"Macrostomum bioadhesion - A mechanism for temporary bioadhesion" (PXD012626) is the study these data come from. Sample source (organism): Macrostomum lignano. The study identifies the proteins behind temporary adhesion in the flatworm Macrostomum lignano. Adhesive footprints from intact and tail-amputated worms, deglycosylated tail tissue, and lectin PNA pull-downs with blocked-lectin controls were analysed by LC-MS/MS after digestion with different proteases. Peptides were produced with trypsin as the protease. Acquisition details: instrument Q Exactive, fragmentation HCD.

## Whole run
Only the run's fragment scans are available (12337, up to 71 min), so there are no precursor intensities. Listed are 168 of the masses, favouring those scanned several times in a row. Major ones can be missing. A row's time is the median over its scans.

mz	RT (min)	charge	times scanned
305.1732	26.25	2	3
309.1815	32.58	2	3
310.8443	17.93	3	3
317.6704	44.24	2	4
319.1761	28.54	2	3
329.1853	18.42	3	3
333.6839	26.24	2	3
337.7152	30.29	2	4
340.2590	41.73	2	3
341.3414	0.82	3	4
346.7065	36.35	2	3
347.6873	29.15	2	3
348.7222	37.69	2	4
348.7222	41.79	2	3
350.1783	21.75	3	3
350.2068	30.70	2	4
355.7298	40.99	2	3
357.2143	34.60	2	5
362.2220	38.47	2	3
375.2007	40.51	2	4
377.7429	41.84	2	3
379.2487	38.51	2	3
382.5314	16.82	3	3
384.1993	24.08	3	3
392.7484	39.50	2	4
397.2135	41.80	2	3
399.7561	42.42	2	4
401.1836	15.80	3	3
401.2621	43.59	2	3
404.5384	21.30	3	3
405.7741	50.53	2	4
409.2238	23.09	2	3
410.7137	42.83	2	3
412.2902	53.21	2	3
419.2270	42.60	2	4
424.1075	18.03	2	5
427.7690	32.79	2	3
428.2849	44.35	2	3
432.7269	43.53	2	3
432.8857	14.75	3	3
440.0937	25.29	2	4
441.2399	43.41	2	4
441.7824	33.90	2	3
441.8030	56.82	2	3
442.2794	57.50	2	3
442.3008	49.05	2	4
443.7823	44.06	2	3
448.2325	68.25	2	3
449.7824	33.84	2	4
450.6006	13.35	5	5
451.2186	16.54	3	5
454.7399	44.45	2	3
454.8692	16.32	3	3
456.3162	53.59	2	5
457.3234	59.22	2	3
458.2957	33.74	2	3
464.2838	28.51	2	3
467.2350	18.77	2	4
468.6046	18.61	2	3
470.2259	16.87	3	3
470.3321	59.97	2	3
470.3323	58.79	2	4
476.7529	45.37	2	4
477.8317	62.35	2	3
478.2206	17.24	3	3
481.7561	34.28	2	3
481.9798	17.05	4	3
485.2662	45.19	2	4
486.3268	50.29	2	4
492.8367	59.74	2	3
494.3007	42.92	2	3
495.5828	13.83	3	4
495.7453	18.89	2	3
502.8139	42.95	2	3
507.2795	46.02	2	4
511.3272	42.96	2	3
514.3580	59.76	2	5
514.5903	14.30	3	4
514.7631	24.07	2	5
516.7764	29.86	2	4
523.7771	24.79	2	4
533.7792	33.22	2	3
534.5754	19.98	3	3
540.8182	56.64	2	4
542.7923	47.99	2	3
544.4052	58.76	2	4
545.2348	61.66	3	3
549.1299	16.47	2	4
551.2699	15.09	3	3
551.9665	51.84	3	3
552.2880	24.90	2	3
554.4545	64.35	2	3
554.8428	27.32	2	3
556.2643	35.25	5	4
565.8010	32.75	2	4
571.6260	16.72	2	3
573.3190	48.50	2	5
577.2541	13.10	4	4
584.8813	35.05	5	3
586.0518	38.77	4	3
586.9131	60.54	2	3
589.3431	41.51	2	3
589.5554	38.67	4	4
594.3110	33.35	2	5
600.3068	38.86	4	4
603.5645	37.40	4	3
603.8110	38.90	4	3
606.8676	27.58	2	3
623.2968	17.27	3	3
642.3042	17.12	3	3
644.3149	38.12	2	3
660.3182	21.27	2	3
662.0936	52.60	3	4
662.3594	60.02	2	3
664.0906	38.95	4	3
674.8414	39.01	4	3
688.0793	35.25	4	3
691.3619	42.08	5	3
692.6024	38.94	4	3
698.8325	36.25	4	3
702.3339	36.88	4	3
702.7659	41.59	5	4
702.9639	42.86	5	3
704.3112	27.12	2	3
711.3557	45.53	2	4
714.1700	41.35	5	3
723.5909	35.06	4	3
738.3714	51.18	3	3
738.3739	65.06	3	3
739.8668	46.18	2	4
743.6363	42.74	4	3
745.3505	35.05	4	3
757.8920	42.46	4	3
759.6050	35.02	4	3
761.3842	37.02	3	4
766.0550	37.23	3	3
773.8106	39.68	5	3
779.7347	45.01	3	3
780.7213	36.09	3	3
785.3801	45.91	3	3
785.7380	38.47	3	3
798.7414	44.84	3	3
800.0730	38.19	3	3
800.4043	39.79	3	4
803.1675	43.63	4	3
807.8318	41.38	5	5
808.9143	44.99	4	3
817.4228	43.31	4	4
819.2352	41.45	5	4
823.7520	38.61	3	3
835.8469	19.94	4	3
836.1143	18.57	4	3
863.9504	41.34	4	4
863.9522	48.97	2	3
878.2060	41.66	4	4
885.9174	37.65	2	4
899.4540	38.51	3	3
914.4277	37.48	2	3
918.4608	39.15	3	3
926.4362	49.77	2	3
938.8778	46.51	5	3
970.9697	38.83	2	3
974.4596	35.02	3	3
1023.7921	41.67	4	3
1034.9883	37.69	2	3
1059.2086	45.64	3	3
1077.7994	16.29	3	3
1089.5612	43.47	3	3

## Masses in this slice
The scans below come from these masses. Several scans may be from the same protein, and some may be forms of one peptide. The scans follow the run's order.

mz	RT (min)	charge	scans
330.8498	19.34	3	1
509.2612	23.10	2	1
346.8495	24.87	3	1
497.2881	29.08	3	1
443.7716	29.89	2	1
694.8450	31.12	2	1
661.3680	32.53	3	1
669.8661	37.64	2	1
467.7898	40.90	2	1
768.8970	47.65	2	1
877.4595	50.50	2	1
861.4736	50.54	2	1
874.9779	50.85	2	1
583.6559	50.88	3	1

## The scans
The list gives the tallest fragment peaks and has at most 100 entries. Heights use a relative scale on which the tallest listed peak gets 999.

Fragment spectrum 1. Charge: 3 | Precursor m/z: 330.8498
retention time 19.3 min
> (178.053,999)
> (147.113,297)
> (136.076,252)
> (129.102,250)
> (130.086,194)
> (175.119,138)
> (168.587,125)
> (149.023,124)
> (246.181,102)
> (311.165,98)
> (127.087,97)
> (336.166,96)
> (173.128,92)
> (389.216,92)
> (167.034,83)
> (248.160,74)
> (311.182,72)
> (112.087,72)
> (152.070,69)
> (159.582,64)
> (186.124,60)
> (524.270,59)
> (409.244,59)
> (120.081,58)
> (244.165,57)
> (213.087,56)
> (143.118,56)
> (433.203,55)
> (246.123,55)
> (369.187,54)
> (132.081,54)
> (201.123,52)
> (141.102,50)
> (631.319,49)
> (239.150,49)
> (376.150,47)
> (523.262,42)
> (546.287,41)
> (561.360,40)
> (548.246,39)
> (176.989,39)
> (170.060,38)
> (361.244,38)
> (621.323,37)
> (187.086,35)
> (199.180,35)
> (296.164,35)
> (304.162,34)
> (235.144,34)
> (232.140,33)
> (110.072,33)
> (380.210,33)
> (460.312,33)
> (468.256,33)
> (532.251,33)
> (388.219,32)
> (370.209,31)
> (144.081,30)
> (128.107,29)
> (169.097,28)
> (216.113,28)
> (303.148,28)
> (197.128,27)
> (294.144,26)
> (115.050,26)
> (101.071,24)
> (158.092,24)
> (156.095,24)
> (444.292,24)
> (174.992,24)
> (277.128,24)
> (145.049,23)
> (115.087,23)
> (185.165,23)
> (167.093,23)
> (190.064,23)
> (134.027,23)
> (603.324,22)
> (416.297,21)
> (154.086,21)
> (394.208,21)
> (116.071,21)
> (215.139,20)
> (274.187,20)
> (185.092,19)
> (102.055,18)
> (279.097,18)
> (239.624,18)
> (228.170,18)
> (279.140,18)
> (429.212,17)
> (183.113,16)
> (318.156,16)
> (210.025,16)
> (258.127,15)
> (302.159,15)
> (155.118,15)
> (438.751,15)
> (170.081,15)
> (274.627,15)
What each peak is:
mz,ion
147.113,y1
246.181,y2
409.244,y3
524.270,y4
621.323,y5
311.165,y5 2+
389.216,y6 2+
438.751,y7 2+
129.102,y1-H2O
130.086,y1-NH3
228.170,y2-H2O
302.159,y5-H2O 2+
380.210,y6-H2O 2+
186.124,a2
369.187,internal RPD
376.150,internal PDY
468.256,internal VRPD
532.251,internal RPDY
112.087,imm(R-NH3)
136.076,imm(Y)
First choice: NVRPDYVK
Confidence in the match: 99%

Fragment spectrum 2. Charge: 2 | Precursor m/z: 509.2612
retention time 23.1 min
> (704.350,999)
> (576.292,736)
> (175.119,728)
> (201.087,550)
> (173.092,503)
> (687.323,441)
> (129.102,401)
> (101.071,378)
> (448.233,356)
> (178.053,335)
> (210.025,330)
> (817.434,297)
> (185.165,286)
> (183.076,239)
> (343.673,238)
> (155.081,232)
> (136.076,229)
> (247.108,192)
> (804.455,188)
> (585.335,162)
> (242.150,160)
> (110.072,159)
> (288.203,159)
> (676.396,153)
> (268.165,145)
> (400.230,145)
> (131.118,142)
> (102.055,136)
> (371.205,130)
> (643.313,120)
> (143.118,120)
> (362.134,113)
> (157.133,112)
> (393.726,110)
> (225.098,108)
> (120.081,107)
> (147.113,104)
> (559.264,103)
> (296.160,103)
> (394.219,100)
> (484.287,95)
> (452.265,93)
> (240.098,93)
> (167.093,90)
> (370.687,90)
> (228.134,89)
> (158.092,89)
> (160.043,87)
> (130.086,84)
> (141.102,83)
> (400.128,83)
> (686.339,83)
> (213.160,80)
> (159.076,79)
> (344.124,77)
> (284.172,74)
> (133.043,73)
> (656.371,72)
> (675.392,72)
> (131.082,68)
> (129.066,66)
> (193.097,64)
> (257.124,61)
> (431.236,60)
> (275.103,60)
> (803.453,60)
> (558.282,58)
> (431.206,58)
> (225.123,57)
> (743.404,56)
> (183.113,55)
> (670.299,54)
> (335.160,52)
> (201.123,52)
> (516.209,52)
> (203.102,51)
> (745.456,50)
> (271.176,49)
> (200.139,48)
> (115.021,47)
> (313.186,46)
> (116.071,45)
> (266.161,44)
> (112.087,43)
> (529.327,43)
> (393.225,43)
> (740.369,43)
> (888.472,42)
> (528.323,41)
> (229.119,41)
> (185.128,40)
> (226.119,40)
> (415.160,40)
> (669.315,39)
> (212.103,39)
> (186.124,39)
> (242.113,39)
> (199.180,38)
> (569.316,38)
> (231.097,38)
What each peak is:
mz,ion
175.119,y1
288.203,y2
448.233,y3
576.292,y4
704.350,y5
817.434,y6
888.472,y7
201.087,b2
158.092,y1-NH3
271.176,y2-NH3
431.206,y3-NH3
558.282,y4-H2O
559.264,y4-NH3
687.323,y5-NH3
183.076,b2-H2O
296.160,b3-H2O
102.055,a1
173.092,a2
157.133,internal AI-CO
185.128,internal AI
242.150,internal IQ
257.124,internal QQ
313.186,internal AIQ
101.071,imm(Q)
112.087,imm(R-NH3)
133.043,imm(C(cam))
First choice: EAIQQC(+57.02)IR
Confidence in the match: 99%

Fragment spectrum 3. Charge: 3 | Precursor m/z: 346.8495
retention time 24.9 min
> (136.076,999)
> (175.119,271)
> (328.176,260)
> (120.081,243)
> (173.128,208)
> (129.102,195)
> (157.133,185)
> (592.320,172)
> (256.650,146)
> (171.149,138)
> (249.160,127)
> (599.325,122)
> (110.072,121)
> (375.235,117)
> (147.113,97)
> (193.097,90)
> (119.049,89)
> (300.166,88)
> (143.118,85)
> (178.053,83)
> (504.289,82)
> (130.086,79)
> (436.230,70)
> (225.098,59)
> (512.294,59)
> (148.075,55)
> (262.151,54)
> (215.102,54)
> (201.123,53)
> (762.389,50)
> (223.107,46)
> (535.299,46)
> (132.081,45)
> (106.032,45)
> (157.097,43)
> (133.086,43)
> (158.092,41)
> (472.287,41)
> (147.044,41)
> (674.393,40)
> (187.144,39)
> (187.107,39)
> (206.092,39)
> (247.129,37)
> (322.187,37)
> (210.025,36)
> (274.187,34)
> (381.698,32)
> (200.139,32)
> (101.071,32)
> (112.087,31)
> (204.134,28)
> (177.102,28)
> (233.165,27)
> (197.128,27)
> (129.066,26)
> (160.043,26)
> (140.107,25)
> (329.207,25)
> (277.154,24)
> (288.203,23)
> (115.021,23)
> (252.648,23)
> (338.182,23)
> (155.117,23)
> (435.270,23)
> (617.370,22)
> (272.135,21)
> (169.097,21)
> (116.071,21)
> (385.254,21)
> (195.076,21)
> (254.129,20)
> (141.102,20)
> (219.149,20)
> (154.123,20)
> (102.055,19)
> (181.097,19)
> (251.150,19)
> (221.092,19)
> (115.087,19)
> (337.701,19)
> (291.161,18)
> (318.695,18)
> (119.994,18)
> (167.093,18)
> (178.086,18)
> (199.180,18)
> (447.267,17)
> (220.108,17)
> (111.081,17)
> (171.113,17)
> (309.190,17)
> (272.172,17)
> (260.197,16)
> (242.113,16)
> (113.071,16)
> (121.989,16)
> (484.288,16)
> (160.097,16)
What each peak is:
mz,ion
175.119,y1
262.151,y2
375.235,y3
512.294,y4
256.650,y4 2+
599.325,y5
300.166,y5 2+
762.389,y6
381.698,y6 2+
277.154,b2
158.092,y1-NH3
291.161,y5-H2O 2+
249.160,a2
338.182,internal SHL
110.072,imm(H)
112.087,imm(R-NH3)
136.076,imm(Y)
First choice: YIYSHLSR
Confidence in the match: 99%

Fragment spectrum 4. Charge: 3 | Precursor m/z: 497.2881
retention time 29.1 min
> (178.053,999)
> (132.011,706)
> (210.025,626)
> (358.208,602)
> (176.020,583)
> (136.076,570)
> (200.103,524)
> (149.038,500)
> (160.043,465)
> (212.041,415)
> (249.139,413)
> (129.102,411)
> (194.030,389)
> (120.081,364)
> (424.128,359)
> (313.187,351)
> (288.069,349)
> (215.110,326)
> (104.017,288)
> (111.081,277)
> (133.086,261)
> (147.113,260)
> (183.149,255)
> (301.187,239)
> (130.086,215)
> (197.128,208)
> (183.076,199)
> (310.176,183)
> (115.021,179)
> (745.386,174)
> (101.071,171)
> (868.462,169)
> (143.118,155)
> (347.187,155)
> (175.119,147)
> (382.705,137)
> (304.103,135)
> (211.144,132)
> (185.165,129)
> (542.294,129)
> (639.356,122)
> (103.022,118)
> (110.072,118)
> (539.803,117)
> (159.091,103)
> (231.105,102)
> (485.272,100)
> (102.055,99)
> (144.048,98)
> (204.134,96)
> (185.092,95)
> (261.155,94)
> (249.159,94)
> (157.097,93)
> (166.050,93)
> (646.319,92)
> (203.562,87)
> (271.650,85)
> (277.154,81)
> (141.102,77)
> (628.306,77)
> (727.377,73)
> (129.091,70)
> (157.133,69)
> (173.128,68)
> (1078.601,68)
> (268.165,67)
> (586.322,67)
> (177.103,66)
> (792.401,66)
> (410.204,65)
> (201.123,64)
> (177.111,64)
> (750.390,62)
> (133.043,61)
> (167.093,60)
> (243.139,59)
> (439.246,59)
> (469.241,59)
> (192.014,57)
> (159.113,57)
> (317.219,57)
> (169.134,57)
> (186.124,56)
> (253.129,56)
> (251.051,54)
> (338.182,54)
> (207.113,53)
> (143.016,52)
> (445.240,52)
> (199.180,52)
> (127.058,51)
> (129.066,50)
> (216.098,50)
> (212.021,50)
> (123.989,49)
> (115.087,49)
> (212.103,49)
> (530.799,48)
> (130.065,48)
What each peak is:
mz,ion
147.113,y1
317.219,y3
159.113,y3 2+
639.356,y7
868.462,y9
1078.601,y11
539.803,y11 2+
200.103,b2
313.187,b3
129.102,y1-H2O
130.086,y1-NH3
750.390,y8-NH3
530.799,y11-H2O 2+
183.076,b2-NH3
101.071,imm(Q)
110.072,imm(H)
First choice: AQIVPLTQGAGHGLK
Confidence in the match: 90%

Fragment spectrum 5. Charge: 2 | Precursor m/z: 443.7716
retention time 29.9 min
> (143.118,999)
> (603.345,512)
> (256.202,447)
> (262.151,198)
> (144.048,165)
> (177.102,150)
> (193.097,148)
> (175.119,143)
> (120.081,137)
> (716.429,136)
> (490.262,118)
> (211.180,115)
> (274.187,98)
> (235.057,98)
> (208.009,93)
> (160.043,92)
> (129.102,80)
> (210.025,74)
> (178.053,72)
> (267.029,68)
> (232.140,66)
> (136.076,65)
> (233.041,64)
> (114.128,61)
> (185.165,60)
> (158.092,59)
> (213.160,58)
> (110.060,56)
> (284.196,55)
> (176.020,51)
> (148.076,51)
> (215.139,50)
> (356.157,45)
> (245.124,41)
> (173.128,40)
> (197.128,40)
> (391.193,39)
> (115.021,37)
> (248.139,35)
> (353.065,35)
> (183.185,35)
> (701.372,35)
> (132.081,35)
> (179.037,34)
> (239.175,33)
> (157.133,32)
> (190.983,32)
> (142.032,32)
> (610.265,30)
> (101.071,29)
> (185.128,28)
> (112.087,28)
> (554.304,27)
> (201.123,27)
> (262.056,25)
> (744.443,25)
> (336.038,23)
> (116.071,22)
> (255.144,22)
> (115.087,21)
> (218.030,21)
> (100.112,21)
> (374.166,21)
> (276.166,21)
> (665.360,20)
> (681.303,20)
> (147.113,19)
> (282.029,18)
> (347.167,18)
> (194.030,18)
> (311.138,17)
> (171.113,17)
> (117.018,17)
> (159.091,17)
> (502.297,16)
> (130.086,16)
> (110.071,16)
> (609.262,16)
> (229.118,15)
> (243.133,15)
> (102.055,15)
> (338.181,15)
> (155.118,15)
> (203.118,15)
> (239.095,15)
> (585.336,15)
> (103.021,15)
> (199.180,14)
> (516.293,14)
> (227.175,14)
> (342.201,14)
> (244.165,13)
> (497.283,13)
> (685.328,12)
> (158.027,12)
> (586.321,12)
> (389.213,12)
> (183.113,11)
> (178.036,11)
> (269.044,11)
What each peak is:
mz,ion
175.119,y1
262.151,y2
391.193,y3
490.262,y4
603.345,y5
716.429,y6
171.113,b1
284.196,b2
158.092,y1-NH3
245.124,y2-NH3
374.166,y3-NH3
585.336,y5-H2O
586.321,y5-NH3
143.118,a1
256.202,a2
185.165,internal LV-CO
199.180,internal IL-CO
201.123,internal VE-CO
213.160,internal LV
227.175,internal IL
229.118,internal VE
342.201,internal LVE
102.055,imm(E)
112.087,imm(R-NH3)
First choice: (+57.02)-LILVESR
Confidence in the match: 85%

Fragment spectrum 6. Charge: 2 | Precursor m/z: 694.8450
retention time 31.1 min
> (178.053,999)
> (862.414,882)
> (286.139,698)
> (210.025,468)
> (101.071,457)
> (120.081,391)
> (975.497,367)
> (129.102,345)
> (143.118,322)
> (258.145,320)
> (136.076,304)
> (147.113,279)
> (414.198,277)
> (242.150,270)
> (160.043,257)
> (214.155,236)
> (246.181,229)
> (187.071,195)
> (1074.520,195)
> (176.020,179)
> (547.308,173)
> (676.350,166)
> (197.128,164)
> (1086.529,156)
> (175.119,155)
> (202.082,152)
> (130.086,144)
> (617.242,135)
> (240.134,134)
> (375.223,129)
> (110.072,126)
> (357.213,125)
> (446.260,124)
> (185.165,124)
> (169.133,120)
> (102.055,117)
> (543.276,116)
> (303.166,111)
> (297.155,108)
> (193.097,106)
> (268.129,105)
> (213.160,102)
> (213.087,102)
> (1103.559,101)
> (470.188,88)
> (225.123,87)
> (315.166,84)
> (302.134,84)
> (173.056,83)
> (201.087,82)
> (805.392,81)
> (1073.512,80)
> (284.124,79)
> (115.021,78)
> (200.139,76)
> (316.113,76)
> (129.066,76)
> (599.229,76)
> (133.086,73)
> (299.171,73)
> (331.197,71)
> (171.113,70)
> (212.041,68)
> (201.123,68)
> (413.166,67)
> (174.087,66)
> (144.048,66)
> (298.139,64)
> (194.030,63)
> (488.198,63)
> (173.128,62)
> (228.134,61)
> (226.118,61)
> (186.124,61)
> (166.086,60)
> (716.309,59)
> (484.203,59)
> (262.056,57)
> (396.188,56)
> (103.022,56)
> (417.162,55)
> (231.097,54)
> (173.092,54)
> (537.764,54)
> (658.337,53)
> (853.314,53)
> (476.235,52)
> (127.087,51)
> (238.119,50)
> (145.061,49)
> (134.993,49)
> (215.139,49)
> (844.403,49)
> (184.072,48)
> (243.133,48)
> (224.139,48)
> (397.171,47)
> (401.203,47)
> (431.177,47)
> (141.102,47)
What each peak is:
mz,ion
147.113,y1
246.181,y2
375.223,y3
446.260,y4
547.308,y5
676.350,y6
805.392,y7
862.414,y8
975.497,y9
1103.559,y10
173.056,b2
286.139,b3
414.198,b4
129.102,y1-H2O
130.086,y1-NH3
357.213,y3-H2O
658.337,y6-H2O
844.403,y8-H2O
1086.529,y10-NH3
543.276,y10-H2O 2+
268.129,b3-H2O
396.188,b4-H2O
397.171,b4-NH3
145.061,a2
258.145,a3
284.124,internal ETA-H2O
299.171,internal GIQ
302.134,internal ETA
316.113,internal GEE
401.203,internal TAEV
417.162,internal GEET
431.177,internal EETA
101.071,imm(Q)
102.055,imm(E)
First choice: DGIQIGEETAEVK
Confidence in the match: 99%

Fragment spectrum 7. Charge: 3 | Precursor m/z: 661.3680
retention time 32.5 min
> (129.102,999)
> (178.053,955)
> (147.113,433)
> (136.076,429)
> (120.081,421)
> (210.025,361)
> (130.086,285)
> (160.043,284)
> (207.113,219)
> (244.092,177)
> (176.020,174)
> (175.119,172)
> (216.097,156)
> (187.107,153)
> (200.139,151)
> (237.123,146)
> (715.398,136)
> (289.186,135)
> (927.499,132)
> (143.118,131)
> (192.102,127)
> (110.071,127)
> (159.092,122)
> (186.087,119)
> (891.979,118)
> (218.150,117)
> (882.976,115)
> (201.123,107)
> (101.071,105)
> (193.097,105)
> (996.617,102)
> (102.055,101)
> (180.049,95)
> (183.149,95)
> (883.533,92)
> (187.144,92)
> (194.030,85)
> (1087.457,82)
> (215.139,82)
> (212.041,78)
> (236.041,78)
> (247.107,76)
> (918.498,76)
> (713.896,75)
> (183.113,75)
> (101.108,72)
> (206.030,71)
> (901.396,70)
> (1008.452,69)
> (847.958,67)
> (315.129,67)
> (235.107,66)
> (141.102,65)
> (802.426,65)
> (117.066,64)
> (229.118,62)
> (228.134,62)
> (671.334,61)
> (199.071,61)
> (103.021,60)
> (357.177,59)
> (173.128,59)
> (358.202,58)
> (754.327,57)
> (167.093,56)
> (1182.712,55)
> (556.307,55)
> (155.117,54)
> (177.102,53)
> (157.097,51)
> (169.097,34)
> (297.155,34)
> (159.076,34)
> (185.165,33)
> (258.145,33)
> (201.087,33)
What each peak is:
mz,ion
147.113,y1
218.150,y2
289.186,y3
883.533,y8
996.617,y9
1182.712,y11
713.896,y13 2+
891.979,y16 2+
927.499,y17 2+
200.139,b2
556.307,b5
671.334,b6
882.976,b16 2+
918.498,b17 2+
129.102,y1-H2O
130.086,y1-NH3
201.123,y2-NH3
183.113,b2-NH3
297.155,b3-NH3
101.108,a1
315.129,internal ANE
357.177,internal NEL
102.055,imm(E)
First choice: KANELDESVIVRPIEAAK
Confidence in the match: 99%

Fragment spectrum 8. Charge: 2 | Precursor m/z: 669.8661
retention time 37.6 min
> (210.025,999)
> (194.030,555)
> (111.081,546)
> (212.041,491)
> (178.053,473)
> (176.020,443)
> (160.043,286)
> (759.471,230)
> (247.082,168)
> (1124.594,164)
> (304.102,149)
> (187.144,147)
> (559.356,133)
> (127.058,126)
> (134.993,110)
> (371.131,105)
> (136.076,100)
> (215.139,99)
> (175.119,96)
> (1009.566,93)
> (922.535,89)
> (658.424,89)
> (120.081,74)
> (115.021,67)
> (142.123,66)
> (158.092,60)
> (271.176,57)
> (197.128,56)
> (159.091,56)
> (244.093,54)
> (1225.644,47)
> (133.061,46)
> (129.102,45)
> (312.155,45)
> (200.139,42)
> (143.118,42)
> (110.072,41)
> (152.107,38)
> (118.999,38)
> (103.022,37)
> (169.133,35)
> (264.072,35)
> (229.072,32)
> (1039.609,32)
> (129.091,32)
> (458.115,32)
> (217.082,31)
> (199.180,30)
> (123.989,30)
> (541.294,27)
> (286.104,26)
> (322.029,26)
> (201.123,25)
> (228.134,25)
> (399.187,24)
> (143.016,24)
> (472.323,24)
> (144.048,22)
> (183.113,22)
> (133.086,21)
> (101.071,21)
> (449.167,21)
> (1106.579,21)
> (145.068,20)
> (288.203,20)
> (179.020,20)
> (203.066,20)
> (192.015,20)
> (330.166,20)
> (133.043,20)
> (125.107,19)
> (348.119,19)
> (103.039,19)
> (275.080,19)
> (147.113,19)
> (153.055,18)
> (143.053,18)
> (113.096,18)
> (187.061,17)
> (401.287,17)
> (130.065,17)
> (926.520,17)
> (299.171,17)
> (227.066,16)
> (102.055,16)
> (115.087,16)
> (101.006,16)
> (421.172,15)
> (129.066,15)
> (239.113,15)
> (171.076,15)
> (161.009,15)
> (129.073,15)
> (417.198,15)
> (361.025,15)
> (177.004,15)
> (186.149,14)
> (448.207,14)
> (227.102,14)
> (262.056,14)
What each peak is:
mz,ion
175.119,y1
288.203,y2
401.287,y3
472.323,y4
559.356,y5
658.424,y6
759.471,y7
922.535,y8
1009.566,y9
1124.594,y10
1225.644,y11
215.139,b2
330.166,b3
417.198,b4
158.092,y1-NH3
271.176,y2-NH3
1106.579,y10-H2O
197.128,b2-H2O
312.155,b3-H2O
399.187,b4-H2O
187.144,a2
136.076,imm(Y)
First choice: LTDSYTVSAILR
Confidence in the match: 99%

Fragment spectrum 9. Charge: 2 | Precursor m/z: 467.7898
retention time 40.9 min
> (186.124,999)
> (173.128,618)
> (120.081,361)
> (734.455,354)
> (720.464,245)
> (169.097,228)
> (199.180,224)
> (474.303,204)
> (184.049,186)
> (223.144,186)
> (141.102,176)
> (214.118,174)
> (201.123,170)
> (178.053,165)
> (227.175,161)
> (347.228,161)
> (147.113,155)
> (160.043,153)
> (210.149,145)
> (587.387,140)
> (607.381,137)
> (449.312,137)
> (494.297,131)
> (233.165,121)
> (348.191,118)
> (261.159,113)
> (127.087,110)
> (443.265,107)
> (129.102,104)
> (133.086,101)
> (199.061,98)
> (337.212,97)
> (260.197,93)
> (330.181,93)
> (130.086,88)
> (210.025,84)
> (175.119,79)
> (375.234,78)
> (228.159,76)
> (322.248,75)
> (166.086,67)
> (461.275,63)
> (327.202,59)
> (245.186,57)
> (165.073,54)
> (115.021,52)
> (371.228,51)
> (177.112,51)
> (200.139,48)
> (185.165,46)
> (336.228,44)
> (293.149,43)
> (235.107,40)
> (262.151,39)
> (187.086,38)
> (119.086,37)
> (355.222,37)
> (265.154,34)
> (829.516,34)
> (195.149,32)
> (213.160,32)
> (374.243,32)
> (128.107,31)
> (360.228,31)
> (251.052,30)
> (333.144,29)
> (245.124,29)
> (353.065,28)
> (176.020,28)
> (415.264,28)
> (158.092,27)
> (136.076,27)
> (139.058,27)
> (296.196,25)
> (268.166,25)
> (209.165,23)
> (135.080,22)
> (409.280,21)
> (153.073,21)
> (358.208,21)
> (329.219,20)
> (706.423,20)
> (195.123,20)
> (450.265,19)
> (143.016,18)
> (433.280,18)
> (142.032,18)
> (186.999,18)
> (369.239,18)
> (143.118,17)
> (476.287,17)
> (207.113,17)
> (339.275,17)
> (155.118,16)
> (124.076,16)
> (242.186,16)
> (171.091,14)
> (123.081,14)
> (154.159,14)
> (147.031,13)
What each peak is:
mz,ion
175.119,y1
262.151,y2
375.234,y3
474.303,y4
587.387,y5
734.455,y6
201.123,b2
348.191,b3
461.275,b4
158.092,y1-NH3
245.124,y2-NH3
358.208,y3-NH3
415.264,y7-H2O 2+
330.181,b3-H2O
443.265,b4-H2O
173.128,a2
433.280,a4
360.228,internal FLV
374.243,internal IFL
120.081,imm(F)
First choice: SIFLVLSR
Confidence in the match: 99%

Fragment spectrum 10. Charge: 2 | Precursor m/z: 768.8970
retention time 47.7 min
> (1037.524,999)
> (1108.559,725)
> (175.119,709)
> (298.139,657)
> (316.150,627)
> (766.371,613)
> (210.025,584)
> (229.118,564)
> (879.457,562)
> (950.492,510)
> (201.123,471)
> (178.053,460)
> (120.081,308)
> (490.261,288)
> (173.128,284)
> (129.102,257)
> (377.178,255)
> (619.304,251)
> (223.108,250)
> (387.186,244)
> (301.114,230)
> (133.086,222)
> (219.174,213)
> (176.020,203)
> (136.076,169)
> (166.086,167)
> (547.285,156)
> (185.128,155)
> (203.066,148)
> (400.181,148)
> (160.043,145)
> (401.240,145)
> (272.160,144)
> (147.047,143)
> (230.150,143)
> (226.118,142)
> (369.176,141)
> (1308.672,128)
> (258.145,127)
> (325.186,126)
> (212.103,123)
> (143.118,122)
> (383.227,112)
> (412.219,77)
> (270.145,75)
What each peak is:
mz,ion
175.119,y1
377.178,y3
490.261,y4
619.304,y5
766.371,y6
879.457,y7
950.492,y8
1037.524,y9
1108.559,y10
1308.672,y12
229.118,b2
316.150,b3
298.139,b3-H2O
201.123,a2
185.128,internal LA
203.066,internal DS
272.160,internal SLA
387.186,internal DSLA
120.081,imm(F)
First choice: LDSLASALFEISDR
Confidence in the match: 99%

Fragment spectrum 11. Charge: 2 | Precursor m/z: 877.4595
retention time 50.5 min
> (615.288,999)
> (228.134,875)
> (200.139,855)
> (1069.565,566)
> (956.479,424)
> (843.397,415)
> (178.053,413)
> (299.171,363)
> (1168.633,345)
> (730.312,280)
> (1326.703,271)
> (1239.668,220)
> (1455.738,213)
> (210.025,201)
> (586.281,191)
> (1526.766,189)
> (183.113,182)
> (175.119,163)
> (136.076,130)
What each peak is:
mz,ion
175.119,y1
615.288,y5
730.312,y6
843.397,y7
956.479,y8
1069.565,y9
1168.633,y10
1239.668,y11
1326.703,y12
1455.738,y13
228.134,b2
299.171,b3
586.281,b6
200.139,a2
136.076,imm(Y)
First choice: NLAESAVLLLDGYYGR
Confidence in the match: 99%

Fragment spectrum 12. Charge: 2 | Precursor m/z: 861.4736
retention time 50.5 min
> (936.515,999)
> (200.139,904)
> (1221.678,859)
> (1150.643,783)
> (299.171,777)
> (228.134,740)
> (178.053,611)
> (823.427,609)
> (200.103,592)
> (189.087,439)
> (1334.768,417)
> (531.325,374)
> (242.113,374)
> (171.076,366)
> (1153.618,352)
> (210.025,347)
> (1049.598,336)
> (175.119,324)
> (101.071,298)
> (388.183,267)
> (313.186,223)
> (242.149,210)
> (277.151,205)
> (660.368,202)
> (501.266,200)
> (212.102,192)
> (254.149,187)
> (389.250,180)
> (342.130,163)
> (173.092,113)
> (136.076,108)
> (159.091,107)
What each peak is:
mz,ion
175.119,y1
389.250,y3
531.325,y5
660.368,y6
823.427,y7
936.515,y8
1049.598,y9
1150.643,y10
1221.678,y11
1334.768,y12
189.087,b2
388.183,b4
501.266,b5
171.076,b2-H2O
242.113,b3-H2O
173.092,internal TA
200.103,internal AQ
242.149,internal QL
313.186,internal AQL
101.071,imm(Q)
136.076,imm(Y)
First choice: STAQLATILYEAATLR
Confidence in the match: 99%

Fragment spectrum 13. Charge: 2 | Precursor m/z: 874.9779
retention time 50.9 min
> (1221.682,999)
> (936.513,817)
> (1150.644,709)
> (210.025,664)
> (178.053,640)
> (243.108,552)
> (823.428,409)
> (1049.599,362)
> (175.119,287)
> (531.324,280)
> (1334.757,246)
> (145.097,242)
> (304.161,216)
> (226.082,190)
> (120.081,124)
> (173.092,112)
What each peak is:
mz,ion
175.119,y1
531.324,y5
823.428,y7
936.513,y8
1049.599,y9
1150.644,y10
1221.682,y11
1334.757,y12
173.092,b2
145.097,a2
243.108,internal NQ
First choice: TANQLATILYEAATLR
Confidence in the match: 99%

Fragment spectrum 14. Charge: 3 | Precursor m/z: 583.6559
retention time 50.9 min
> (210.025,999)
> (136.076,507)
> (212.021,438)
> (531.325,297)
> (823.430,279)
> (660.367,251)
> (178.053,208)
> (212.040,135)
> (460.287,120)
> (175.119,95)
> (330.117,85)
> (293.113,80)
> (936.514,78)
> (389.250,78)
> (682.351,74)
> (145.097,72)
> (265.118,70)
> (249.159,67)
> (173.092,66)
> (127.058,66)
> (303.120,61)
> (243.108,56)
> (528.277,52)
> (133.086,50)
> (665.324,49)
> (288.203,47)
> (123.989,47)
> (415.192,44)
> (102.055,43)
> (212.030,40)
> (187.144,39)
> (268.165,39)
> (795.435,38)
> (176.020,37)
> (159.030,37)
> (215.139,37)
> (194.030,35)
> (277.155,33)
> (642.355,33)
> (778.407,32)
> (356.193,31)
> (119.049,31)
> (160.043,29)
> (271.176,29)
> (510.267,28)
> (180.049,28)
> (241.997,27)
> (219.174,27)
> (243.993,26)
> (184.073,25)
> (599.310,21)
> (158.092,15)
The same neutral mass as scan 13, in a different charge state and at about the same time. Shared peaks include that scan's b2, y1, y5, y7 and y8.
What each peak is:
mz,ion
175.119,y1
288.203,y2
389.250,y3
460.287,y4
531.325,y5
660.367,y6
823.430,y7
936.514,y8
173.092,b2
415.192,b4
528.277,b5
599.310,b6
158.092,y1-NH3
271.176,y2-NH3
642.355,y6-H2O
510.267,b5-H2O
682.351,b7-H2O
795.435,b8-H2O
145.097,a2
187.144,internal TI-CO
215.139,internal TI
243.108,internal NQ
249.159,internal LY-CO
265.118,internal YE-CO
277.155,internal LY
293.113,internal YE
356.193,internal NQL
102.055,imm(E)
136.076,imm(Y)
First choice: TANQLATILYEAATLR
Confidence in the match: 99%

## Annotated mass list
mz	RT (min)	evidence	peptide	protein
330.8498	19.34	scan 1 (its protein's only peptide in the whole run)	NVRPDYVK	Uncharacterized protein (A0A267ERT7) (rests on one peptide)
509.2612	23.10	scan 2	EAIQQC(+57.02)IR	ATP synthase subunit b (A0A1I8IAH4)
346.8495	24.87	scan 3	YIYSHLSR	Vitellogenin domain-containing protein (A0A267GF58)
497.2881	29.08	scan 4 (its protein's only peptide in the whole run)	AQIVPLTQGAGHGLK	HTH La-type RNA-binding domain-containing protein (A0A1I8HRC0) (rests on one peptide)
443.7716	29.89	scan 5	(+57.02)-LILVESR	Small ribosomal subunit protein uS15 (A0A267FJ56)
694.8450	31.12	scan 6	DGIQIGEETAEVK	a variant or close relative of Histidine kinase/HSP90-like ATPase domain-containing protein (A0A267DKT5)
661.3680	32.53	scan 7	KANELDESVIVRPIEAAK	ATP synthase subunit b (A0A1I8IAH4)
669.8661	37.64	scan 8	LTDSYTVSAILR	Vitellogenin domain-containing protein (A0A267GF58)
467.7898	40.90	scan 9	SIFLVLSR	Thioredoxin domain-containing protein (A0A267G270)
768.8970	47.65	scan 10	LDSLASALFEISDR	Vitellogenin domain-containing protein (A0A267GF58)
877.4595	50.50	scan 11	NLAESAVLLLDGYYGR	Vitellogenin domain-containing protein (A0A267GF58)
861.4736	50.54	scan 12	STAQLATILYEAATLR	a variant or close relative of Histidine kinase/HSP90-like ATPase domain-containing protein (A0A267DKT5)
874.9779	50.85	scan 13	TANQLATILYEAATLR	Histidine kinase/HSP90-like ATPase domain-containing protein (A0A267DKT5)
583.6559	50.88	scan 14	TANQLATILYEAATLR	Histidine kinase/HSP90-like ATPase domain-containing protein (A0A267DKT5)

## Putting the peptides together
- Scans 2 and 7: 2 peptides of ATP synthase subunit b (A0A1I8IAH4). These scans cover residues 325-342 and 434-441 of its 451 residues.
- Scans 3, 8, 10 and 11: 4 peptides of Vitellogenin domain-containing protein (BOX15_Mlig024341g3, A0A267GF58). These scans cover residues 303-316, 667-674, 682-693 and 3367-3382 of its 3662 residues.
- Scans 6, 12, 13 and 14: 3 peptides of Histidine kinase/HSP90-like ATPase domain-containing protein (BOX15_Mlig026879g2, A0A267DKT5) or of its close relatives.